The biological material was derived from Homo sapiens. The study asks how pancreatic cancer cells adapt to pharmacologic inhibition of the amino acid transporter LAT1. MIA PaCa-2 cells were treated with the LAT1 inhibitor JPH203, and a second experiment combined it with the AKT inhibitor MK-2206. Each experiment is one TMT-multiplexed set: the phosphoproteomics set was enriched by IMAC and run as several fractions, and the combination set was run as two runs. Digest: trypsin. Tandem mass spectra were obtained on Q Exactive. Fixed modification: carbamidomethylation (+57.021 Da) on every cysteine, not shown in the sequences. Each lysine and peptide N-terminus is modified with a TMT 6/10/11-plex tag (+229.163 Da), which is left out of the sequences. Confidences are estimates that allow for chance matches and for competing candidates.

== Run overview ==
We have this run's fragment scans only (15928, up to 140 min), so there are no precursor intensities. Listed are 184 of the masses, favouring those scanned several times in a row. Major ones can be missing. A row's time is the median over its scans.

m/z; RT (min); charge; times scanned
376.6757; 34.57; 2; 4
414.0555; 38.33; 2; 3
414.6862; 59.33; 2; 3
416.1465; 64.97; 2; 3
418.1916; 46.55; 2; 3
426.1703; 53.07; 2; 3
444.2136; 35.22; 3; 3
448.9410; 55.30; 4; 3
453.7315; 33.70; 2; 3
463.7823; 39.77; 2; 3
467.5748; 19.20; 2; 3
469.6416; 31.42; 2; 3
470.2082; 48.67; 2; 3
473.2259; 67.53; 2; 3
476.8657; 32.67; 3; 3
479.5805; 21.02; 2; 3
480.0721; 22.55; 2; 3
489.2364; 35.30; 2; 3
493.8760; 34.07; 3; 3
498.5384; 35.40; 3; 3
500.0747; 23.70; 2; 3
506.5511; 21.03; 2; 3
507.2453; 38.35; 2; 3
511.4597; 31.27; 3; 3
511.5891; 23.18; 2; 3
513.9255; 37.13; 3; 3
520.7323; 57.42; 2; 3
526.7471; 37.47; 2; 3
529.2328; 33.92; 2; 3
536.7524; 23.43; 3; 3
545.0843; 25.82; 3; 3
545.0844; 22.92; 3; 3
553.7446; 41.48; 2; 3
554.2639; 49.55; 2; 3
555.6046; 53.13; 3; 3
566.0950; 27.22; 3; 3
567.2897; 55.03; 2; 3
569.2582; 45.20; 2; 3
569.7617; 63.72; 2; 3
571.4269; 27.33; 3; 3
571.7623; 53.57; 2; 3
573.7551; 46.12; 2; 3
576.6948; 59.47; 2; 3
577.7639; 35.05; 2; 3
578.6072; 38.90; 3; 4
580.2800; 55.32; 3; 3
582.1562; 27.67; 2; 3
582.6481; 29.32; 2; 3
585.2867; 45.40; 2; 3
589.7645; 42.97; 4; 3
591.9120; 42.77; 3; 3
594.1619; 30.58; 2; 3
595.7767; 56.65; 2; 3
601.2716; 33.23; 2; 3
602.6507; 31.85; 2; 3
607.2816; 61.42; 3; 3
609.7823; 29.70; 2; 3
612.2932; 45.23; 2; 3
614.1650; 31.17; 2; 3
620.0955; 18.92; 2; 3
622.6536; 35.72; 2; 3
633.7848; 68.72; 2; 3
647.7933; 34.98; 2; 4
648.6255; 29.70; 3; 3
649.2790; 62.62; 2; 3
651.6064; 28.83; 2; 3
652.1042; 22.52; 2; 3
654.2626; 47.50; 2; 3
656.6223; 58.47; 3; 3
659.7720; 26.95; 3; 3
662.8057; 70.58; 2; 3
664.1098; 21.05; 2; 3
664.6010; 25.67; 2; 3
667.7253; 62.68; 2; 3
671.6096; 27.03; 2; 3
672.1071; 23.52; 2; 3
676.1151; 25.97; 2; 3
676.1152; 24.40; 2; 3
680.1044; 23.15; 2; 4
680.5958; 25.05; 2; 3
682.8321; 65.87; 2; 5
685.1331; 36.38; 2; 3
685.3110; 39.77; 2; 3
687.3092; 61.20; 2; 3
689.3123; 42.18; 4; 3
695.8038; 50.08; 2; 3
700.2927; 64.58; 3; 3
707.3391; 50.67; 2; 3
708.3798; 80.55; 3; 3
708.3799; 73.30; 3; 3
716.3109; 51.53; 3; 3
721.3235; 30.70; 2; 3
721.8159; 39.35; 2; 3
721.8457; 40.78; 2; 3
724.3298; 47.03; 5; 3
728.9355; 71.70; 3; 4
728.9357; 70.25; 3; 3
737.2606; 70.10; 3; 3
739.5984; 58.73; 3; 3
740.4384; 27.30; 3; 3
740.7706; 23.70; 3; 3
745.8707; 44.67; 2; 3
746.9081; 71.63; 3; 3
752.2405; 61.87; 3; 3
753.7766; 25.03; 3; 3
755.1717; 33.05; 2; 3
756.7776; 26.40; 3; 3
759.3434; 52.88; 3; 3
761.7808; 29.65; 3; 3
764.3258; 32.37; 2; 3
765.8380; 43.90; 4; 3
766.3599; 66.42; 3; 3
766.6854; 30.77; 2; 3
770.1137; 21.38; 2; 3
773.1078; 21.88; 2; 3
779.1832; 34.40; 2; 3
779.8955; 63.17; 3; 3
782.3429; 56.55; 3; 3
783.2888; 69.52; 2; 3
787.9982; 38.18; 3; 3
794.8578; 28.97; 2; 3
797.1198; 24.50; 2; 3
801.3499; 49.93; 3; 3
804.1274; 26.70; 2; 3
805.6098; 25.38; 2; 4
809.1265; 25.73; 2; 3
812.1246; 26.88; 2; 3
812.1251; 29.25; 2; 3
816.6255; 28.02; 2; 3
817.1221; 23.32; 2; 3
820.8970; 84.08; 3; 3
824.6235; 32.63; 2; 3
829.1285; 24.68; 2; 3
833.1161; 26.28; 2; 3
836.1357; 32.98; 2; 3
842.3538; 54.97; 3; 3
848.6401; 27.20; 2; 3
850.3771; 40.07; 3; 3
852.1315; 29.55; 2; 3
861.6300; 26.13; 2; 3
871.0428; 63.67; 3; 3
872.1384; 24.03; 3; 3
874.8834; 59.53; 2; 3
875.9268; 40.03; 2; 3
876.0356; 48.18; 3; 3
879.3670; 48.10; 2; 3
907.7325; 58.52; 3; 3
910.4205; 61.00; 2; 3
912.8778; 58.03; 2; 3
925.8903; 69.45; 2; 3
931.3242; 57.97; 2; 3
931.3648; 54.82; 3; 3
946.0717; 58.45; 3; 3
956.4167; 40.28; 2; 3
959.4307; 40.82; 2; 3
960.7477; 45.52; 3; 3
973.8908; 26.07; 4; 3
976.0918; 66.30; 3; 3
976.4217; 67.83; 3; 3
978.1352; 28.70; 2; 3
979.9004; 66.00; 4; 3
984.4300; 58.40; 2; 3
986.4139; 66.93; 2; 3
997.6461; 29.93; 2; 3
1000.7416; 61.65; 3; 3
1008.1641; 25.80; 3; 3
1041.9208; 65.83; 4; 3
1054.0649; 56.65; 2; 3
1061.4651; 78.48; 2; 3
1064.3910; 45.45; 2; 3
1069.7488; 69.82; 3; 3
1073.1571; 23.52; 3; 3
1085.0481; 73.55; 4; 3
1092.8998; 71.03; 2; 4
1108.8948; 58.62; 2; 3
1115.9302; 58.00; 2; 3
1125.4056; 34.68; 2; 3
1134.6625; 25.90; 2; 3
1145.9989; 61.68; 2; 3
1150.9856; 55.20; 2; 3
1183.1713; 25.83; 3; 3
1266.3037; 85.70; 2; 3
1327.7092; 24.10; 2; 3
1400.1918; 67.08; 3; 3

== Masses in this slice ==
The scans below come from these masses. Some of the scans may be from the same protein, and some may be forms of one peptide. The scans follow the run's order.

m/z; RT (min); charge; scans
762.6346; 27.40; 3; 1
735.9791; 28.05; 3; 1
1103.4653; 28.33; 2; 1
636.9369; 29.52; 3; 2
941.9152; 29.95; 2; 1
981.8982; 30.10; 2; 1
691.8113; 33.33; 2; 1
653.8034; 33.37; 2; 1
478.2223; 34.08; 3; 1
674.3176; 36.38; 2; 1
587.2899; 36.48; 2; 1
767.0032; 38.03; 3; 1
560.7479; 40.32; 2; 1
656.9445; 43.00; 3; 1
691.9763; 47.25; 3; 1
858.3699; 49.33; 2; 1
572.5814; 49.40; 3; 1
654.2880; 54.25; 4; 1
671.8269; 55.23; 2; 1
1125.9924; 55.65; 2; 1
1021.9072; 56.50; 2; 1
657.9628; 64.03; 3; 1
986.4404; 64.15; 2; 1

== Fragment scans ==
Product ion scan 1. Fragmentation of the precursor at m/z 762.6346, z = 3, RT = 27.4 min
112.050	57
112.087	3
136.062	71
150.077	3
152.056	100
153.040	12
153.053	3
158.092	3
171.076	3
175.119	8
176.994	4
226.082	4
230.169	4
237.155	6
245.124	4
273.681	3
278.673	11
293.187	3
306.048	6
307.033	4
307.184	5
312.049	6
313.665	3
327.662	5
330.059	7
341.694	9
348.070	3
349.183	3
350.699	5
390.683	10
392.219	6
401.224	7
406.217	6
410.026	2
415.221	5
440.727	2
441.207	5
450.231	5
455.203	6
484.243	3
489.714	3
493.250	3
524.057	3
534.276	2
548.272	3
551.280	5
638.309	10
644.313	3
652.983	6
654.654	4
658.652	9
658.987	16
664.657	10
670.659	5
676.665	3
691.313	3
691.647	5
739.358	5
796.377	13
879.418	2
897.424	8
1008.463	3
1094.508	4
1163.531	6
Peak labels: [(796.38, "y8"), (278.67, "b3-H3PO4^2"), (390.68, "b5-H3PO4^2"), (638.31, "y6"), (897.42, "y9"), (175.12, "y1"), (455.20, "b6-H3PO4^2"), (237.16, "b2^2"), (739.36, "y7"), (307.18, "b4-H3PO4^2"), (551.28, "y5"), (450.23, "y4"), (327.66, "b3^2"), (230.17, "tag ion"), (245.12, "y2-NH3"), (1094.51, "y11-H3PO4"), (1008.46, "y10-NH3"), (112.09, "Imm-R-NH3"), (349.18, "y3"), (158.09, "y1-NH3"), (879.42, "y9-H2O")]
Peptide call: SRT[Phospho]GS[Phospho]ESS[Phospho]QTGTSTTSSR [40%]; or SRT[Phospho]GSES[Phospho]S[Phospho]QTGTSTTSSR [35%]; or SRT[Phospho]GS[Phospho]ES[Phospho]SQTGTSTTSSR [15%]
Same sequence; the site is what is uncertain.
Source protein: Eukaryotic translation initiation factor 4B (EIF4B, P23588)

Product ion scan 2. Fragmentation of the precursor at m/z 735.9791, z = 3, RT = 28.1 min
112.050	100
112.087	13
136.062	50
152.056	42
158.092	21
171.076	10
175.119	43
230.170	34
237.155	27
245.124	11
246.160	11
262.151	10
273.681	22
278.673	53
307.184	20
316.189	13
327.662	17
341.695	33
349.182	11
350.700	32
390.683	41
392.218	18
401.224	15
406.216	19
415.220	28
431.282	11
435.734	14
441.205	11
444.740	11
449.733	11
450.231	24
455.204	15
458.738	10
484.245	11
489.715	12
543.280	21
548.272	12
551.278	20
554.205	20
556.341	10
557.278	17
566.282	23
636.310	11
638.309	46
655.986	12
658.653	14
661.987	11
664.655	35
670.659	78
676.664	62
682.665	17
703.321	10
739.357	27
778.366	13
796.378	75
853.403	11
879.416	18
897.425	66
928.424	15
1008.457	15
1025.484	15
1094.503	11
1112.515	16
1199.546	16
Peak labels: [(796.38, "y8"), (897.43, "y9"), (278.67, "b3-H3PO4^2"), (638.31, "y6"), (175.12, "y1"), (390.68, "b5-H3PO4^2"), (230.17, "tag ion"), (237.16, "b2^2"), (739.36, "y7"), (450.23, "y4"), (158.09, "y1-NH3"), (551.28, "y5"), (307.18, "b4-H3PO4^2"), (879.42, "y9-H2O"), (327.66, "b3^2"), (1112.52, "y11"), (1199.55, "y12"), (1025.48, "y10"), (1008.46, "y10-NH3"), (455.20, "b6-H3PO4^2"), (778.37, "y8-H2O"), (112.09, "Imm-R-NH3"), (636.31, "b3-H2O"), (245.12, "y2-NH3"), (349.18, "y3"), (1094.50, "y11-H2O"), (703.32, "parent-H3PO4^3"), (556.34, "b3-H3PO4"), (262.15, "y2")]
Peptide call: SRT[Phospho]GS[Phospho]ESSQTGTSTTSSR [85%]; or S[Phospho]RTGS[Phospho]ESSQTGTSTTSSR [5%]
Same sequence; the site is what is uncertain.
Source protein: Eukaryotic translation initiation factor 4B (EIF4B, P23588)

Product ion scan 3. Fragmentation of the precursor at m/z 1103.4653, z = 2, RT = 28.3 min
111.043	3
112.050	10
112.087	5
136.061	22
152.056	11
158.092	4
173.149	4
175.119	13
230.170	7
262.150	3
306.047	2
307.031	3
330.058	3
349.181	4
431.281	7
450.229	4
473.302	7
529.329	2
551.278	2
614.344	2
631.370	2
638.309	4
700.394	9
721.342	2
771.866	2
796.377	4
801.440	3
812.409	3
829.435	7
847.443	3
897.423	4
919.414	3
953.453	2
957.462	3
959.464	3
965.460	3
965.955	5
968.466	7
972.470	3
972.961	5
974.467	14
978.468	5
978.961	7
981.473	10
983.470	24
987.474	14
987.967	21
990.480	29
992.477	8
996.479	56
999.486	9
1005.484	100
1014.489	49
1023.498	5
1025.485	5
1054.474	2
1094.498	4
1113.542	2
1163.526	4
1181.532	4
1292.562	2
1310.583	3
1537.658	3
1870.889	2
The same neutral mass as scan 2, at another charge and at about the same time. A modification may sit on another residue here, which would move the fragments between the two sites. Shared peaks include that scan's y2, y3, y4, y5, y6, y8, y9 and y10.
Peak labels: [(175.12, "y1"), (700.39, "b5-H3PO4"), (473.30, "b2"), (829.44, "b6-H3PO4"), (230.17, "tag ion"), (112.09, "Imm-R-NH3"), (1025.49, "y10"), (638.31, "y6"), (897.42, "y9"), (796.38, "y8"), (1094.50, "y11-H3PO4"), (450.23, "y4"), (349.18, "y3"), (158.09, "y1-NH3"), (1181.53, "y12-H3PO4"), (1310.58, "y13-H3PO4"), (262.15, "y2"), (551.28, "y5"), (631.37, "b4"), (1054.47, "parent-H3PO4^2"), (614.34, "b4-NH3"), (721.34, "y7-H2O")]
Peptide call: SRTGS[Phospho]ESS[Phospho]QTGTSTTSSR [85%]; or SRTGS[Phospho]ES[Phospho]SQTGTSTTSSR [10%]
Same sequence; the site is what is uncertain.
Source protein: Eukaryotic translation initiation factor 4B (EIF4B, P23588)

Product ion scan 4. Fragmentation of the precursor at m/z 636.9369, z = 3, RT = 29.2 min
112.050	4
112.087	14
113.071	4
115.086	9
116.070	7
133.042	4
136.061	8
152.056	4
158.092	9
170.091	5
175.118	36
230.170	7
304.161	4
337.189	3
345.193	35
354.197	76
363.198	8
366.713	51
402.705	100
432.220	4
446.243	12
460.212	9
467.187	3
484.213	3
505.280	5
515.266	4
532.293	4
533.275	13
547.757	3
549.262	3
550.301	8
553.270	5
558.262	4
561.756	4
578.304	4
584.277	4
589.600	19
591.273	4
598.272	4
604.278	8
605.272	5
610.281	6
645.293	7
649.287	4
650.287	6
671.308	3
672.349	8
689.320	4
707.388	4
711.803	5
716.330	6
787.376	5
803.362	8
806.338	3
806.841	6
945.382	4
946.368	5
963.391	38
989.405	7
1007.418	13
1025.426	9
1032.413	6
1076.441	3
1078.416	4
Peak labels: [(402.71, "b5^2"), (175.12, "y1"), (345.19, "b1"), (112.09, "Imm-R-NH3"), (533.28, "b3"), (1007.42, "y9-H3PO4"), (446.24, "b2"), (460.21, "internal-TSRN[Deamidated]"), (158.09, "y1-NH3"), (672.35, "b4-NH3"), (604.28, "parent-H3PO4^3"), (230.17, "tag ion"), (787.38, "b5-NH3"), (505.28, "a3"), (432.22, "y3"), (689.32, "y6-H2O"), (515.27, "b3-H2O"), (304.16, "y2"), (133.04, "Imm-C(cam)")]
Peptide call: DTSRN[Deamidated]CS[Phospho]ASTSQER [80%]
Source protein: Isoform 3 of ADP-ribosylation factor-like protein 6-interacting protein 4 (ARL6IP4, Q66PJ3-3) (or a close relative), if the peptide is right

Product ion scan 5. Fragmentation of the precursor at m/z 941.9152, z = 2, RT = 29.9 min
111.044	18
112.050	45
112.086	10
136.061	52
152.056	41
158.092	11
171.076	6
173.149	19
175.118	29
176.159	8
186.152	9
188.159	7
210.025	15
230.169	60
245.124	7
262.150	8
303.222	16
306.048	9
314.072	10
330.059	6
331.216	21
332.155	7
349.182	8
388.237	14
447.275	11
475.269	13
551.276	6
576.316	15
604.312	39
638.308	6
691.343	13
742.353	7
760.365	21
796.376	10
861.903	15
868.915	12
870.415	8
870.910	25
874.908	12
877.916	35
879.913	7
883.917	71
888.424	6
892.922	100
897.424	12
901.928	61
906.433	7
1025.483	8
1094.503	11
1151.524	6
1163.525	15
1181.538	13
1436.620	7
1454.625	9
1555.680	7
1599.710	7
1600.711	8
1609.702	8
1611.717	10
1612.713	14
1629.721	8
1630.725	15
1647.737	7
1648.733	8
Against scan 2, the neutral mass is about 323.10 Da lighter. The peaks in common include scan 2's y1, y2, y3, y5, y6, y8, y9 and y10.
Peak labels: [(892.92, "parent-H3PO4^2"), (230.17, "tag ion"), (604.31, "b4"), (175.12, "y1"), (331.22, "b1"), (760.37, "b6-H3PO4"), (303.22, "a1"), (576.32, "a4"), (388.24, "b2"), (691.34, "b5"), (1181.54, "y12-H3PO4"), (475.27, "b3"), (897.42, "y9"), (1094.50, "y11-H3PO4"), (447.28, "a3"), (158.09, "y1-NH3"), (796.38, "y8"), (112.09, "Imm-R-NH3"), (1454.63, "y15-H3PO4"), (262.15, "y2"), (349.18, "y3"), (1025.48, "y10"), (245.12, "y2-NH3"), (332.16, "y3-NH3"), (888.42, "b7-H3PO4"), (551.28, "y5"), (638.31, "y6")]
Peptide call: TGSESS[Phospho]QTGTSTTSSR [98%]
Source protein: Eukaryotic translation initiation factor 4B (EIF4B, P23588)

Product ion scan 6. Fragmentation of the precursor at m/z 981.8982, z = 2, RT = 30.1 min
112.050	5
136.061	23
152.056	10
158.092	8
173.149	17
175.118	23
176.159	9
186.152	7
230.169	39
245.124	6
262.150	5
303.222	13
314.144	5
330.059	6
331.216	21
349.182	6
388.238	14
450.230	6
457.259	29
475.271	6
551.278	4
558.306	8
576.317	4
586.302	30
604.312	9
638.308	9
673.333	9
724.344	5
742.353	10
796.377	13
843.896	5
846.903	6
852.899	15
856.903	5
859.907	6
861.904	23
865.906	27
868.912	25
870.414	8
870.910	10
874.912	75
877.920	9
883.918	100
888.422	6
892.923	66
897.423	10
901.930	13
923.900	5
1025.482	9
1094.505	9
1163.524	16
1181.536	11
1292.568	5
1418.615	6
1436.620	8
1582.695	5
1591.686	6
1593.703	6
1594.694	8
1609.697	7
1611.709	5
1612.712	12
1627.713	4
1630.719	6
Relative to scan 5, this peptide measures about 79.97 Da heavier. Recurring here: scan 5's y1, y2, y3, y5, y6, y8, y9 and y10.
Peak labels: [(230.17, "tag ion"), (586.30, "b4-H2O"), (457.26, "b3-H2O"), (175.12, "y1"), (331.22, "b1"), (388.24, "b2"), (796.38, "y8"), (303.22, "a1"), (897.42, "y9"), (604.31, "b4"), (1094.51, "y11-H3PO4"), (638.31, "y6"), (673.33, "b5-H3PO4"), (1025.48, "y10"), (158.09, "y1-NH3"), (475.27, "b3"), (349.18, "y3"), (245.12, "y2-NH3"), (450.23, "y4"), (262.15, "y2"), (551.28, "y5"), (576.32, "a4")]
Peptide call: TGSES[Phospho]S[Phospho]QTGTSTTSSR [85%]; or TGS[Phospho]ESS[Phospho]QTGTSTTSSR [10%]
Same sequence; the site is what is uncertain.
Source protein: Eukaryotic translation initiation factor 4B (EIF4B, P23588)

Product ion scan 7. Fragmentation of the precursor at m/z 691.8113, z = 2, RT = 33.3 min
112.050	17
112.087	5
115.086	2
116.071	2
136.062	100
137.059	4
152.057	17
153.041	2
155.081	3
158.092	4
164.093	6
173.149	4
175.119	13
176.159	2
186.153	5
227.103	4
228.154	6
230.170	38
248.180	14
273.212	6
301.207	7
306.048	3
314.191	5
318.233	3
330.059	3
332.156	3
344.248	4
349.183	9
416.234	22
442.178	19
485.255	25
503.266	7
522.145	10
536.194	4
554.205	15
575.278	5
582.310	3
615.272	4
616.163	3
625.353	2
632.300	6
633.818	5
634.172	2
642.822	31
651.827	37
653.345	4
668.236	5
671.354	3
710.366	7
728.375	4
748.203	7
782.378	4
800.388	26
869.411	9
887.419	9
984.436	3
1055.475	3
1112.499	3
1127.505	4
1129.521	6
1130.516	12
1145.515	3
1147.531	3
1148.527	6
Peak labels: [(230.17, "tag ion"), (642.82, "parent-H3PO4^2"), (800.39, "y8"), (485.26, "b3-H3PO4"), (416.23, "b2"), (175.12, "y1"), (349.18, "y3"), (869.41, "y9-H3PO4"), (710.37, "b6-H3PO4"), (301.21, "b1"), (273.21, "a1"), (632.30, "y6"), (575.28, "y5"), (112.09, "Imm-R-NH3"), (782.38, "y8-H2O"), (158.09, "y1-NH3"), (615.27, "y6-NH3"), (653.35, "b5-H3PO4"), (582.31, "b4-H3PO4"), (984.44, "y10-H3PO4"), (332.16, "y3-NH3")]
Peptide call: ADS[Phospho]PAGPESSR [99%]
Source protein: Centrosomal protein of 170 kDa protein B (CEP170B, Q9Y4F5)

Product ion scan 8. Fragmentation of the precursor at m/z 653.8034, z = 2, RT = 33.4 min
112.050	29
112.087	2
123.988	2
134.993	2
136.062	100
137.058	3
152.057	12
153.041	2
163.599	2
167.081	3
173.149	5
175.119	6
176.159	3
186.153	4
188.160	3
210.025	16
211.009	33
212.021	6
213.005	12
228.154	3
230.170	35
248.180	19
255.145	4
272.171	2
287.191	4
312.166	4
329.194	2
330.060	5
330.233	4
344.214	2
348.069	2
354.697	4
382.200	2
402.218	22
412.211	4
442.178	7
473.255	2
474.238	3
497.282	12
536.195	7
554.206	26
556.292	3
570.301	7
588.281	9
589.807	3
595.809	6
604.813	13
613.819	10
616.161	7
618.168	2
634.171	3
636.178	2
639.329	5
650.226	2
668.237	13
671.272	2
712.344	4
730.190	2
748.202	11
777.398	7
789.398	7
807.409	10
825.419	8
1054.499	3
Peak labels: [(230.17, "tag ion"), (402.22, "b2"), (604.81, "parent-H3PO4^2"), (497.28, "y5"), (807.41, "y9-H3PO4"), (175.12, "y1"), (712.34, "b6-H3PO4"), (312.17, "y3-NH3"), (255.15, "y2-NH3"), (287.19, "b1"), (556.29, "b4"), (329.19, "y3"), (112.09, "Imm-R-NH3"), (272.17, "y2")]
Peptide call: GDPGSS[Phospho]PAGPR [80%]; or GDPGS[Phospho]SPAGPR [20%]
Same sequence; the site is what is uncertain.
Source protein: Calcium-binding and coiled-coil domain-containing protein 1 (CALCOCO1, Q9P1Z2)

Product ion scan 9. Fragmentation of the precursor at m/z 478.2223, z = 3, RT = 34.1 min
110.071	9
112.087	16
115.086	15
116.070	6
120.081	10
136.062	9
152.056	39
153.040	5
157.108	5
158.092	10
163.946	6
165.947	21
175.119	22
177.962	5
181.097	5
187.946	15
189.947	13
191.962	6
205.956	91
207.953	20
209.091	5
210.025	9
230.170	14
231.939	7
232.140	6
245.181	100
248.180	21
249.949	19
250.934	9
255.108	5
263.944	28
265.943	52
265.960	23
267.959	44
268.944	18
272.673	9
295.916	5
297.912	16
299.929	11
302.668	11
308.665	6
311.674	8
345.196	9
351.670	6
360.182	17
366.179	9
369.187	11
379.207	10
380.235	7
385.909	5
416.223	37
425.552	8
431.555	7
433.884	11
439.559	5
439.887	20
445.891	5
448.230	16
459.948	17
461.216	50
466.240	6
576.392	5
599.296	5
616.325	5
Peak labels: [(175.12, "y1"), (360.18, "y6-H3PO4^2"), (448.23, "y4-H3PO4"), (112.09, "Imm-R-NH3"), (230.17, "tag ion"), (302.67, "y5-H3PO4^2"), (379.21, "y3"), (120.08, "Imm-F"), (158.09, "y1-NH3"), (345.20, "b1"), (366.18, "b4^2"), (232.14, "y2"), (308.67, "b3^2"), (599.30, "b3-NH3"), (616.33, "b3"), (157.11, "y1-H2O")]
Peptide call: DRDDRS[Phospho]FGR [90%]
Source protein: Eukaryotic translation initiation factor 4B (EIF4B, P23588)

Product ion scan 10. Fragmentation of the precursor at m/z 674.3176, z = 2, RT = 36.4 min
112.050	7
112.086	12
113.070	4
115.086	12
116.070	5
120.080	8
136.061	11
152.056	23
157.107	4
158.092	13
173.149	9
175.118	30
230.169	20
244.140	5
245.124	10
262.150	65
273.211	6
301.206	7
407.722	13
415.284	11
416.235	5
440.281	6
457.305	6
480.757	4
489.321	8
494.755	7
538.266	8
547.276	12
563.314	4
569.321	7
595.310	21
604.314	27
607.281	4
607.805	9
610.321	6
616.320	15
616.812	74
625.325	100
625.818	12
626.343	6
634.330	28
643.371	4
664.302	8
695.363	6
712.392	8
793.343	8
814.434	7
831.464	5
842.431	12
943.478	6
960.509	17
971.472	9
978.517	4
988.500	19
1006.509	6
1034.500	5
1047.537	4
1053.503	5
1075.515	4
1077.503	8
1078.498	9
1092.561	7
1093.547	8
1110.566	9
Peak labels: [(625.33, "parent-H3PO4^2"), (262.15, "y2"), (175.12, "y1"), (230.17, "tag ion"), (988.50, "b7-H3PO4"), (158.09, "y1-NH3"), (112.09, "Imm-R-NH3"), (245.12, "y2-NH3"), (712.39, "b5-H3PO4"), (793.34, "b5-NH3"), (664.30, "y6-H3PO4"), (538.27, "y4"), (120.08, "Imm-F"), (494.76, "b7-H3PO4^2"), (301.21, "b1"), (569.32, "b3-NH3"), (457.31, "b2"), (626.34, "b4-NH3"), (273.21, "a1"), (440.28, "b2-NH3"), (244.14, "y2-H2O"), (643.37, "b4"), (607.28, "y5-H3PO4"), (157.11, "y1-H2O")]
Peptide call: AREGS[Phospho]FESR [98%]
Source protein: 1-phosphatidylinositol 4,5-bisphosphate phosphodiesterase gamma-1 (PLCG1, P19174)

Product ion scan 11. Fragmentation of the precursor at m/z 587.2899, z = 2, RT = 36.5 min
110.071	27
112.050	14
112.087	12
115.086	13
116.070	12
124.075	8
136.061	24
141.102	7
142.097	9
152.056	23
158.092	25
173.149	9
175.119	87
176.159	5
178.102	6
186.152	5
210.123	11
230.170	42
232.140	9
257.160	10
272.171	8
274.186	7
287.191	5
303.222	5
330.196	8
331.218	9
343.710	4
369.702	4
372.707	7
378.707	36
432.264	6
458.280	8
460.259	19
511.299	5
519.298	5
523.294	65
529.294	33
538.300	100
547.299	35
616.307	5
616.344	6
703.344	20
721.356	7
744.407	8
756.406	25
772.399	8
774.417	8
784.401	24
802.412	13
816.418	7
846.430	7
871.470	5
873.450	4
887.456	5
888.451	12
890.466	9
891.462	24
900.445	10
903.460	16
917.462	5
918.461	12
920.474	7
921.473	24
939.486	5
Peak labels: [(538.30, "parent-H3PO4^2"), (175.12, "y1"), (230.17, "tag ion"), (158.09, "y1-NH3"), (703.34, "b5-H3PO4"), (460.26, "b2"), (802.41, "b6-H3PO4"), (112.09, "Imm-R-NH3"), (257.16, "y2-NH3"), (331.22, "b1"), (274.19, "y2"), (432.26, "a2"), (616.34, "y6-H3PO4"), (519.30, "a3"), (303.22, "a1"), (616.31, "b4-H2O")]
Peptide call: TESSS[Phospho]VVR [45%]; or TESS[Phospho]SVVR [30%]; or TES[Phospho]SSVVR [20%]
Same sequence; the site is what is uncertain.
Source protein: PH-interacting protein (PHIP, Q8WWQ0)

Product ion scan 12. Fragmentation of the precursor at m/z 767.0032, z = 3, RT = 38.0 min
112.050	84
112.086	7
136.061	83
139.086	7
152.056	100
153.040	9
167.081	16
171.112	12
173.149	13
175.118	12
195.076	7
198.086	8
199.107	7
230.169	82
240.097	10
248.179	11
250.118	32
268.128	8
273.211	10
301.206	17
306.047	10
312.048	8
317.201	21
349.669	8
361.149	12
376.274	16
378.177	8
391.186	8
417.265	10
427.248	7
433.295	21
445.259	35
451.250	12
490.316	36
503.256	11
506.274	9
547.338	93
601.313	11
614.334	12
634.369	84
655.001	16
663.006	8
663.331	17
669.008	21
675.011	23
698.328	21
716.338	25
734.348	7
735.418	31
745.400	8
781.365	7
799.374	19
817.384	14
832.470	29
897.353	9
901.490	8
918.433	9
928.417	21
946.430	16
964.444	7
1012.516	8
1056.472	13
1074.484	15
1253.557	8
Peak labels: [(547.34, "y4"), (634.37, "y5"), (230.17, "tag ion"), (490.32, "y3"), (445.26, "b2"), (735.42, "y6"), (832.47, "y7"), (716.34, "b5-H2O"), (433.30, "y2"), (317.20, "b1"), (376.27, "y1"), (946.43, "b7-H3PO4"), (1074.48, "b8-H3PO4"), (817.38, "b6-H3PO4"), (451.25, "y8-H3PO4^2"), (601.31, "b4-H2O"), (417.27, "a2"), (897.35, "b6-H2O"), (901.49, "y8-H3PO4"), (734.35, "b5"), (427.25, "b2-H2O")]
Peptide call: SQSSDT[Phospho]EQQS[Phospho]PTSGGGK [55%]; or SQSS[Phospho]DTEQQS[Phospho]PTSGGGK [30%]; or SQS[Phospho]SDTEQQS[Phospho]PTSGGGK [15%]
Same sequence; the site is what is uncertain.
Source protein: Eukaryotic translation initiation factor 4B (EIF4B, P23588)

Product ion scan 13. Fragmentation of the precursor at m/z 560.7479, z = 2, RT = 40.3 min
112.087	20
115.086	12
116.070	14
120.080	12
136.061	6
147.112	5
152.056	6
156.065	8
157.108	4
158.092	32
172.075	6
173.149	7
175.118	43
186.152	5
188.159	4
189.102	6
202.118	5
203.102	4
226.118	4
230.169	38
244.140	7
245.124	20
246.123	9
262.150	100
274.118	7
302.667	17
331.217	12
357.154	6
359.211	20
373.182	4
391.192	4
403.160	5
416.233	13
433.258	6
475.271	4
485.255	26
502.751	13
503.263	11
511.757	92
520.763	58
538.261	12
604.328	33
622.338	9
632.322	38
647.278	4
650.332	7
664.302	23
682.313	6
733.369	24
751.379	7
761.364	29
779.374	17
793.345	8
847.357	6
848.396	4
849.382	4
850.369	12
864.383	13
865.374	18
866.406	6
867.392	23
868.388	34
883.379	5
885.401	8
Against scan 10, this peptide measures about 227.14 Da lighter. Recurring here: scan 10's y1, y2 and y4. Moved by the same mass: scan 10's b4 to 416.23 (b2 here).
Peak labels: [(262.15, "y2"), (511.76, "parent-H3PO4^2"), (175.12, "y1"), (632.32, "b4-H3PO4"), (230.17, "tag ion"), (158.09, "y1-NH3"), (761.36, "b5-H3PO4"), (485.26, "b3-H3PO4"), (664.30, "y6-H3PO4"), (245.12, "y2-NH3"), (359.21, "b1"), (112.09, "Imm-R-NH3"), (416.23, "b2"), (538.26, "y4"), (120.08, "Imm-F"), (331.22, "a1"), (244.14, "y2-H2O"), (848.40, "b6-H3PO4"), (373.18, "y3-H2O"), (391.19, "y3"), (157.11, "y1-H2O")]
Peptide call: EGS[Phospho]FESR [98%]
Source protein: 1-phosphatidylinositol 4,5-bisphosphate phosphodiesterase gamma-1 (PLCG1, P19174)

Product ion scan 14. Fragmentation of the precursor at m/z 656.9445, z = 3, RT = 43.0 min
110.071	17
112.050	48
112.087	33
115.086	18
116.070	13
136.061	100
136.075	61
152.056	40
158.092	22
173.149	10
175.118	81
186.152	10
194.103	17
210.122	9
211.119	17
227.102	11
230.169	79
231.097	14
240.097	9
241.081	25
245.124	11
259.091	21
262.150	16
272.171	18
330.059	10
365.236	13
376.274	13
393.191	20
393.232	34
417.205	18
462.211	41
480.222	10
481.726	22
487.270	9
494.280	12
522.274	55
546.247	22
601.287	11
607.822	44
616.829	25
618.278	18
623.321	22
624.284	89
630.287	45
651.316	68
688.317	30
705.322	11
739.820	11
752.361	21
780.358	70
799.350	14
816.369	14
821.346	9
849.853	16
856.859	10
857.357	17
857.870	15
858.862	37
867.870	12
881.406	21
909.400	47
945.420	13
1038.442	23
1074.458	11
Peak labels: [(624.28, "parent-H3PO4^3"), (175.12, "y1"), (230.17, "tag ion"), (780.36, "b4"), (651.32, "b3"), (136.08, "Imm-Y"), (522.27, "b2"), (909.40, "b5"), (462.21, "y4-H3PO4"), (393.23, "b1"), (112.09, "Imm-R-NH3"), (241.08, "internal-EE-H2O"), (1038.44, "b6"), (546.25, "y9-H3PO4^2"), (623.32, "a3"), (158.09, "y1-NH3"), (481.73, "y8-H3PO4^2"), (259.09, "internal-EE"), (881.41, "a5"), (752.36, "a4"), (393.19, "y3"), (417.21, "y7-H3PO4^2"), (262.15, "y2"), (231.10, "internal-EE-CO"), (365.24, "a1"), (494.28, "a2"), (705.32, "b9^2"), (245.12, "y2-NH3")]
Peptide call: YEEEEEQSRS[Phospho]MSR [55%]; or YEEEEEQS[Phospho]RSMSR [40%]
Same sequence; the site is what is uncertain.
Source protein: FACT complex subunit SPT16 (SUPT16H, Q9Y5B9)

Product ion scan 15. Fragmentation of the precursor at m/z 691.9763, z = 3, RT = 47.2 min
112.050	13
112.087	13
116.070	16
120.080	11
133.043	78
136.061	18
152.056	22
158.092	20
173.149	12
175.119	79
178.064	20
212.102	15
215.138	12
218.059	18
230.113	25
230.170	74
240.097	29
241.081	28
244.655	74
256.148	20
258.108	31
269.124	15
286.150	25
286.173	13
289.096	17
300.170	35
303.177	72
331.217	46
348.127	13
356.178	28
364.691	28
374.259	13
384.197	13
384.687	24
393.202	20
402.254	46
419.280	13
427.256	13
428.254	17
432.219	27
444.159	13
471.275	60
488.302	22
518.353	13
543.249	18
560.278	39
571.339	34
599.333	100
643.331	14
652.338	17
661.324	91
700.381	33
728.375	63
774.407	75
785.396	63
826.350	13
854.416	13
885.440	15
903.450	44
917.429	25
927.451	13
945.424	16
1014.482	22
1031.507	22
Peak labels: [(599.33, "b4-H3PO4"), (661.32, "y5"), (175.12, "y1"), (133.04, "Imm-C(cam)"), (774.41, "y6"), (230.17, "tag ion"), (303.18, "y2"), (728.38, "b5-H3PO4"), (785.40, "b6-H3PO4"), (471.28, "b3-H3PO4"), (402.25, "b2"), (331.22, "b1"), (903.45, "y7"), (560.28, "y4"), (258.11, "internal-QE"), (240.10, "internal-QE-H2O"), (432.22, "y3"), (230.11, "internal-TQ"), (286.15, "y2-NH3"), (1014.48, "y8-NH3"), (1031.51, "y8"), (158.09, "y1-NH3"), (218.06, "internal-GC"), (543.25, "y4-NH3"), (289.10, "internal-CQ"), (945.42, "b7-H3PO4"), (212.10, "internal-TQ-H2O"), (885.44, "y7-H2O"), (112.09, "Imm-R-NH3"), (374.26, "a2"), (826.35, "b5"), (215.14, "internal-LT")]
Peptide call: TAS[Phospho]QEGCQELTQEQR [99%]
Source protein: Peroxisomal ATPase PEX1 (PEX1, O43933)

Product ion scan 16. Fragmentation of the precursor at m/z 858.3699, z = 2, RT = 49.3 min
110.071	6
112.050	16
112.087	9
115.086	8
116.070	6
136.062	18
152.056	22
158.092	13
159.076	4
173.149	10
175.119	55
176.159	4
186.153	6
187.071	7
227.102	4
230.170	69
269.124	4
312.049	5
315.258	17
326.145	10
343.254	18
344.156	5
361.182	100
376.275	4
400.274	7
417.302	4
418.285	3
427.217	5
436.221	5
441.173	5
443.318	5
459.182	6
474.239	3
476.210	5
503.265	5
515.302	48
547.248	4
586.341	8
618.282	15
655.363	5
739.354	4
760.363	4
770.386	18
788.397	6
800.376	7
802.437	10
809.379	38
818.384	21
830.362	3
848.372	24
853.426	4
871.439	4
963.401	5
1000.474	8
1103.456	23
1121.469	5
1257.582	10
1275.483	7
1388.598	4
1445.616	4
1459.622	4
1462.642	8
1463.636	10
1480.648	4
Peak labels: [(361.18, "y3"), (230.17, "tag ion"), (175.12, "y1"), (515.30, "b3"), (809.38, "parent-H3PO4^2"), (848.37, "y8"), (1103.46, "y11-H3PO4"), (343.25, "b1"), (770.39, "b6-H3PO4"), (315.26, "a1"), (618.28, "y6"), (158.09, "y1-NH3"), (1257.58, "b11-H3PO4"), (112.09, "Imm-R-NH3"), (586.34, "b4"), (1000.47, "b8-H3PO4"), (187.07, "internal-DA"), (400.27, "b2"), (459.18, "y4-NH3"), (344.16, "y3-NH3"), (476.21, "y4"), (963.40, "y9"), (655.36, "b5-H3PO4"), (871.44, "b7-H3PO4"), (159.08, "internal-DA-CO"), (547.25, "y5"), (830.36, "y8-H2O")]
Peptide call: LGDAS[Phospho]DTEAADGER [99%]
Source protein: Centrosomal protein of 170 kDa protein B (CEP170B, Q9Y4F5)

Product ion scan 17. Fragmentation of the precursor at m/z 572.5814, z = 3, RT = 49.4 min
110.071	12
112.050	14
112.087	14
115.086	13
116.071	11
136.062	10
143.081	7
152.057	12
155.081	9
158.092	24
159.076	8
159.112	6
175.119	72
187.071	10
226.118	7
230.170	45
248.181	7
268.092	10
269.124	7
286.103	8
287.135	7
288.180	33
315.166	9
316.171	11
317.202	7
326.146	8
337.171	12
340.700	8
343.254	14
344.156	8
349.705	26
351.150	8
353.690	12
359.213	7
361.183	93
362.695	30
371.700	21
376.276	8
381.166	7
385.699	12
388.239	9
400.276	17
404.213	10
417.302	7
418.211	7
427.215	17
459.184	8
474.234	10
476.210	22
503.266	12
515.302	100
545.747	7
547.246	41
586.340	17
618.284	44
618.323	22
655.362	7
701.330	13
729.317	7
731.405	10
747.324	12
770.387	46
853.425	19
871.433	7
The same neutral mass as scan 16, at another charge and at about the same time. Shared peaks include that scan's b2, b3, b4, y1, y3, y4, y5 and y6.
Peak labels: [(515.30, "b3"), (361.18, "y3"), (175.12, "y1"), (770.39, "b6-H3PO4"), (230.17, "tag ion"), (618.28, "y6"), (547.25, "y5"), (158.09, "y1-NH3"), (476.21, "y4"), (586.34, "b4"), (400.28, "b2"), (343.25, "b1"), (112.09, "Imm-R-NH3"), (115.09, "internal-AA-CO"), (747.32, "y7"), (187.07, "internal-DA"), (344.16, "y3-NH3"), (159.08, "internal-DA-CO"), (459.18, "y4-NH3"), (871.43, "b7-H3PO4"), (729.32, "y7-H2O"), (655.36, "b5-H3PO4"), (143.08, "internal-AA"), (287.14, "y2-NH3")]
Peptide call: LGDAS[Phospho]DTEAADGER [95%]
Source protein: Centrosomal protein of 170 kDa protein B (CEP170B, Q9Y4F5)

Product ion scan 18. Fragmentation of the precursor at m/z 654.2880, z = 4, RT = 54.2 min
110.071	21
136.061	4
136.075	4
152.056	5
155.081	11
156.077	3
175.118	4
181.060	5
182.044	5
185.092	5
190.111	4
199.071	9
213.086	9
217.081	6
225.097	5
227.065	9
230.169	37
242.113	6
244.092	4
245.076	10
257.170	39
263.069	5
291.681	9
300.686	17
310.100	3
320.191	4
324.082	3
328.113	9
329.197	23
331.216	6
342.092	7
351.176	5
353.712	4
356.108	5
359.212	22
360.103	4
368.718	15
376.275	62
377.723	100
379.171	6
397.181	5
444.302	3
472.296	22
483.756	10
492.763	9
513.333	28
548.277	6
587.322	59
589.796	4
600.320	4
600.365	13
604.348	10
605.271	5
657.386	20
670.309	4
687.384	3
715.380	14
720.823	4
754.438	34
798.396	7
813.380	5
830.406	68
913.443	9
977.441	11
Peak labels: [(377.72, "y5^2"), (830.41, "b5"), (376.28, "y1"), (587.32, "b3"), (257.17, "y2^2"), (230.17, "tag ion"), (754.44, "y5"), (513.33, "y2"), (329.20, "y4^2"), (359.21, "b1"), (472.30, "b2"), (110.07, "Imm-H"), (657.39, "y4"), (300.69, "y3^2"), (368.72, "y5-H2O^2"), (715.38, "b4"), (600.37, "y3"), (977.44, "b6"), (155.08, "internal-PG"), (245.08, "internal-ED"), (913.44, "b6-CH4SO"), (291.68, "y3-H2O^2"), (213.09, "internal-DP"), (328.11, "internal-DDP"), (227.07, "internal-ED-H2O"), (342.09, "internal-DED-H2O"), (331.22, "a1"), (242.11, "internal-PGS"), (217.08, "internal-ED-CO"), (379.17, "internal-PGSH"), (813.38, "b5-NH3"), (185.09, "internal-DP-CO"), (225.10, "internal-SH"), (263.07, "internal-DM[Oxidation]"), (360.10, "internal-DED"), (244.09, "internal-DQ"), (320.19, "y4-H2O^2"), (720.82, "y11-H3PO4^2"), (444.30, "a2"), (687.38, "a4")]
Peptide call: ELDQDM[Oxidation]VT[Phospho]EDEDDPGSHK [99%]
Source protein: Bromodomain adjacent to zinc finger domain protein 1A (BAZ1A, Q9NRL2)

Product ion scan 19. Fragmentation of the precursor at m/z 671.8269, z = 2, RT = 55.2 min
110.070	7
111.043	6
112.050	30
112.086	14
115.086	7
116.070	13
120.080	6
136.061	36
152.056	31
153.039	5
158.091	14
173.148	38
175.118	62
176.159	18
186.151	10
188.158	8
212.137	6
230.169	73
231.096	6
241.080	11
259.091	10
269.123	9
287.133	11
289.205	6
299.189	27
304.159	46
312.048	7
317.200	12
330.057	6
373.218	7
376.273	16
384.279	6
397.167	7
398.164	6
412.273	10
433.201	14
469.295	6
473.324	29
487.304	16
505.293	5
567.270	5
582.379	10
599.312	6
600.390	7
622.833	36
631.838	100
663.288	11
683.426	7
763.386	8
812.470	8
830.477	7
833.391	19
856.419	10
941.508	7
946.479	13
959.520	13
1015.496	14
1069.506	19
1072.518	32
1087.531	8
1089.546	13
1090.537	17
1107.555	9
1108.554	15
Peak labels: [(230.17, "tag ion"), (175.12, "y1"), (304.16, "y2"), (622.83, "parent-H3PO4^2"), (833.39, "y7"), (433.20, "y3"), (158.09, "y1-NH3"), (112.09, "Imm-R-NH3"), (946.48, "y8"), (663.29, "y5"), (287.13, "y2-NH3"), (582.38, "b4-H3PO4"), (412.27, "b2-H3PO4"), (812.47, "b6-H3PO4"), (763.39, "b5-H2O"), (683.43, "b5-H3PO4"), (397.17, "b1"), (941.51, "b7-H3PO4"), (469.30, "b3-H3PO4"), (567.27, "b3")]
Peptide call: S[Phospho]LGITEEER [50%]; or LS[Phospho]GITEEER [25%]
These differ by one swap of neighbours.

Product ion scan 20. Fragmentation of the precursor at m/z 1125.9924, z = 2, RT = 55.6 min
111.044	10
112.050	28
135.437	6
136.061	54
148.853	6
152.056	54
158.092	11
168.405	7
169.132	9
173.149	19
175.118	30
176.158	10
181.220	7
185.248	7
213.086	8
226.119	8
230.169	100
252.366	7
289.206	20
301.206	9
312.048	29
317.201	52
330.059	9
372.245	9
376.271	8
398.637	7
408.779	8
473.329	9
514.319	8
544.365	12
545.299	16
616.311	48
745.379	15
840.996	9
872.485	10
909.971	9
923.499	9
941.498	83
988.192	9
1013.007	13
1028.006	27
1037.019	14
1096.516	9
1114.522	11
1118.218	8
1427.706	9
Peak labels: [(230.17, "tag ion"), (941.50, "y8"), (317.20, "b1"), (616.31, "b4"), (175.12, "y1"), (289.21, "a1"), (545.30, "y4"), (745.38, "y6"), (158.09, "y1-NH3")]
Peptide call: SPSDS[Phospho]STAST[Phospho]PVAEQIER [30%]; or SPSDSS[Phospho]TAST[Phospho]PVAEQIER [15%]; or SPSDSST[Phospho]AST[Phospho]PVAEQIER [10%]; or SPSDS[Phospho]STAS[Phospho]TPVAEQIER [10%]
Same sequence; the site is what is uncertain.
Source protein: Drebrin (DBN1, Q16643), if the peptide is right

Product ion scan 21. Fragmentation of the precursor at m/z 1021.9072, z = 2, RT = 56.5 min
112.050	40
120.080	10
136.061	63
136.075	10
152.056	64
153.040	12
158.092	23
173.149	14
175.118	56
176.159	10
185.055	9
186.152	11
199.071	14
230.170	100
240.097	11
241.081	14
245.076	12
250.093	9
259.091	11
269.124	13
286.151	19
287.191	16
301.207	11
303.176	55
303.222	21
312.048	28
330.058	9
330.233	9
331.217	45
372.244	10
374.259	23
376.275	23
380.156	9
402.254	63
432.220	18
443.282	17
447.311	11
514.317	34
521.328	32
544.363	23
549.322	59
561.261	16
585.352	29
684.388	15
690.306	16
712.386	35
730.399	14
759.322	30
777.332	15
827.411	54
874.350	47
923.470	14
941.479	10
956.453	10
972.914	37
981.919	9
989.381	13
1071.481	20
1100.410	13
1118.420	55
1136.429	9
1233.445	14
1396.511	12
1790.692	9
Peak labels: [(230.17, "tag ion"), (402.25, "b2"), (549.32, "b3"), (175.12, "y1"), (303.18, "y2"), (1118.42, "y9-H3PO4"), (874.35, "y7-H3PO4"), (331.22, "b1"), (712.39, "b4"), (521.33, "a3"), (759.32, "y6-H3PO4"), (158.09, "y1-NH3"), (374.26, "a2"), (303.22, "a1"), (286.15, "y2-NH3"), (432.22, "y3"), (561.26, "y4"), (690.31, "y5"), (684.39, "a4"), (241.08, "internal-EE-H2O"), (989.38, "y8-H3PO4"), (245.08, "internal-ED"), (259.09, "internal-EE"), (136.08, "Imm-Y"), (120.08, "Imm-F")]
Peptide call: TAFYNEDDS[Phospho]EEEQR with an M+1 precursor [99%]
Source protein: PH-interacting protein (PHIP, Q8WWQ0)

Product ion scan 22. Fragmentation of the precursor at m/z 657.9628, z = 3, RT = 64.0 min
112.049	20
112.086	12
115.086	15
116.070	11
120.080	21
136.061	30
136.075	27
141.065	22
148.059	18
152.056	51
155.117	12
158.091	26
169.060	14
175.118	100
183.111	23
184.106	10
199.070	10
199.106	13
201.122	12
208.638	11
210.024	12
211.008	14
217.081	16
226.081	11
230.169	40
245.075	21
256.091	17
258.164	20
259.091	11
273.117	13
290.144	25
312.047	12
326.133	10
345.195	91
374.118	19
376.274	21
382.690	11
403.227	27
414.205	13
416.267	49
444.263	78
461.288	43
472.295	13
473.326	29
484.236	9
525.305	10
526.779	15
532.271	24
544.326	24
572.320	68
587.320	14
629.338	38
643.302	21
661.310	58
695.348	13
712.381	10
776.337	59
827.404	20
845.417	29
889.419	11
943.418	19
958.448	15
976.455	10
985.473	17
Peak labels: [(175.12, "y1"), (345.20, "b1"), (444.26, "b2"), (572.32, "b3"), (776.34, "y6"), (661.31, "y5"), (416.27, "a2"), (230.17, "tag ion"), (629.34, "b4"), (845.42, "b6"), (403.23, "y3"), (158.09, "y1-NH3"), (290.14, "y2"), (544.33, "a3"), (532.27, "y4"), (643.30, "y5-H2O"), (245.08, "internal-DE"), (827.40, "b6-H2O"), (374.12, "internal-DEE"), (985.47, "b8-H3PO4"), (217.08, "internal-TD"), (958.45, "y8-H3PO4"), (273.12, "y2-NH3"), (112.09, "Imm-R-NH3"), (259.09, "internal-EE"), (889.42, "y7"), (712.38, "b5-H2O"), (199.07, "internal-TD-H2O")]
Peptide call: DVQGTDAS[Phospho]LDEELDR [60%]; or DVQGT[Phospho]DASLDEELDR [40%]
Same sequence; the site is what is uncertain.
Source protein: Stomatin-like protein 2, mitochondrial (STOML2, Q9UJZ1)

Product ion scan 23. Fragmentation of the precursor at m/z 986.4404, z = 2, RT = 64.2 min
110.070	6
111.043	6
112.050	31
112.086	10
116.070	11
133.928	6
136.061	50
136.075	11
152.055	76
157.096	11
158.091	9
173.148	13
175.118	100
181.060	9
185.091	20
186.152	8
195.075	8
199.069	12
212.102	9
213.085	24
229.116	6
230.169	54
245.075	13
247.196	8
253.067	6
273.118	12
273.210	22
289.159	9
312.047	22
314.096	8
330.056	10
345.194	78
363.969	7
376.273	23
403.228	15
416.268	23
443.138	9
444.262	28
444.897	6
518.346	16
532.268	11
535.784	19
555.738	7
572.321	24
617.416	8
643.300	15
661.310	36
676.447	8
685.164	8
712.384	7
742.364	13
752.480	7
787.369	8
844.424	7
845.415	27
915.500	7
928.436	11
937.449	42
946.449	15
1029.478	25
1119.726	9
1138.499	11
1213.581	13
Peak labels: [(175.12, "y1"), (345.19, "b1"), (230.17, "tag ion"), (937.45, "parent-H3PO4^2"), (661.31, "y5"), (444.26, "b2"), (845.42, "b6"), (1029.48, "y9-H3PO4"), (572.32, "b3"), (416.27, "a2"), (643.30, "y5-H2O"), (403.23, "y3"), (245.08, "internal-DE"), (1213.58, "b10-H3PO4"), (273.12, "y2-NH3"), (532.27, "y4"), (112.09, "Imm-R-NH3"), (158.09, "y1-NH3"), (712.38, "b5-H2O"), (229.12, "internal-LD")]
Peptide call: DVQGTDAS[Phospho]LDEELDR [98%]
Source protein: Stomatin-like protein 2, mitochondrial (STOML2, Q9UJZ1)

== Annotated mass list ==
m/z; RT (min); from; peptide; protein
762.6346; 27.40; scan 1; SRT[Phospho]GS[Phospho]ESS[Phospho]QTGTSTTSSR (site uncertain); EIF4B
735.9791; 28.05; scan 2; SRT[Phospho]GS[Phospho]ESSQTGTSTTSSR (site uncertain); EIF4B
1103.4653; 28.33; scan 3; SRTGS[Phospho]ESS[Phospho]QTGTSTTSSR (site uncertain); EIF4B
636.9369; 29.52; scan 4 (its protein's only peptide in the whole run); DTSRN[Deamidated]CS[Phospho]ASTSQER (uncertain); ARL6IP4 (or a close relative), if the peptide is right (rests on one peptide)
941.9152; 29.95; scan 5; TGSESS[Phospho]QTGTSTTSSR; EIF4B
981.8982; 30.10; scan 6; TGSES[Phospho]S[Phospho]QTGTSTTSSR (site uncertain); EIF4B
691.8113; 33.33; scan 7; ADS[Phospho]PAGPESSR; CEP170B
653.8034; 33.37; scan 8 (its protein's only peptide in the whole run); GDPGSS[Phospho]PAGPR (site uncertain); CALCOCO1 (rests on one peptide)
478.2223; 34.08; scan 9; DRDDRS[Phospho]FGR; EIF4B
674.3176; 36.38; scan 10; AREGS[Phospho]FESR; PLCG1
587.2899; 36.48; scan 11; TESSS[Phospho]VVR (site uncertain); PHIP
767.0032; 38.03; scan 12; SQSSDT[Phospho]EQQS[Phospho]PTSGGGK (site uncertain); EIF4B
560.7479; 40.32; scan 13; EGS[Phospho]FESR; PLCG1
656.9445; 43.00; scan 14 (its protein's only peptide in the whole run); YEEEEEQSRS[Phospho]MSR (site uncertain); SUPT16H (rests on one peptide)
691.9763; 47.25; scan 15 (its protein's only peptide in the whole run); TAS[Phospho]QEGCQELTQEQR; PEX1 (rests on one peptide)
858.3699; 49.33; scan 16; LGDAS[Phospho]DTEAADGER; CEP170B
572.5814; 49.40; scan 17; LGDAS[Phospho]DTEAADGER; CEP170B
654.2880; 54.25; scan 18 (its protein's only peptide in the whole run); ELDQDM[Oxidation]VT[Phospho]EDEDDPGSHK; BAZ1A (rests on one peptide)
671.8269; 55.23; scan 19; S[Phospho]LGITEEER (only a guess); -
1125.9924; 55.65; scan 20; SPSDS[Phospho]STAST[Phospho]PVAEQIER (only a guess); DBN1, if the peptide is right
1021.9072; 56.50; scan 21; TAFYNEDDS[Phospho]EEEQR with an M+1 precursor; PHIP
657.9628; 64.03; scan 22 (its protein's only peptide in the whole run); DVQGTDAS[Phospho]LDEELDR (site uncertain); STOML2 (rests on one peptide)
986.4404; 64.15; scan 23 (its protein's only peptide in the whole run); DVQGTDAS[Phospho]LDEELDR; STOML2 (rests on one peptide)

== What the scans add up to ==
- Scans 1, 2, 3, 5, 6, 9 and 12: 4 peptides of Eukaryotic translation initiation factor 4B (EIF4B, P23588). These scans cover residues 178-186, 418-435 and 495-511 of its 611 residues.
- Scans 7, 16 and 17: 2 peptides of Centrosomal protein of 170 kDa protein B (CEP170B, Q9Y4F5). These scans cover residues 709-719 and 1131-1144 of its 1589 residues.
- Scans 10 and 13: 2 peptides of 1-phosphatidylinositol 4,5-bisphosphate phosphodiesterase gamma-1 (PLCG1, P19174). These scans cover residues 1244-1252 of its 1290 residues.
- Scans 11 and 21: 2 peptides of PH-interacting protein (PHIP, Q8WWQ0). These scans cover residues 1498-1505 and 1775-1788 of its 1821 residues.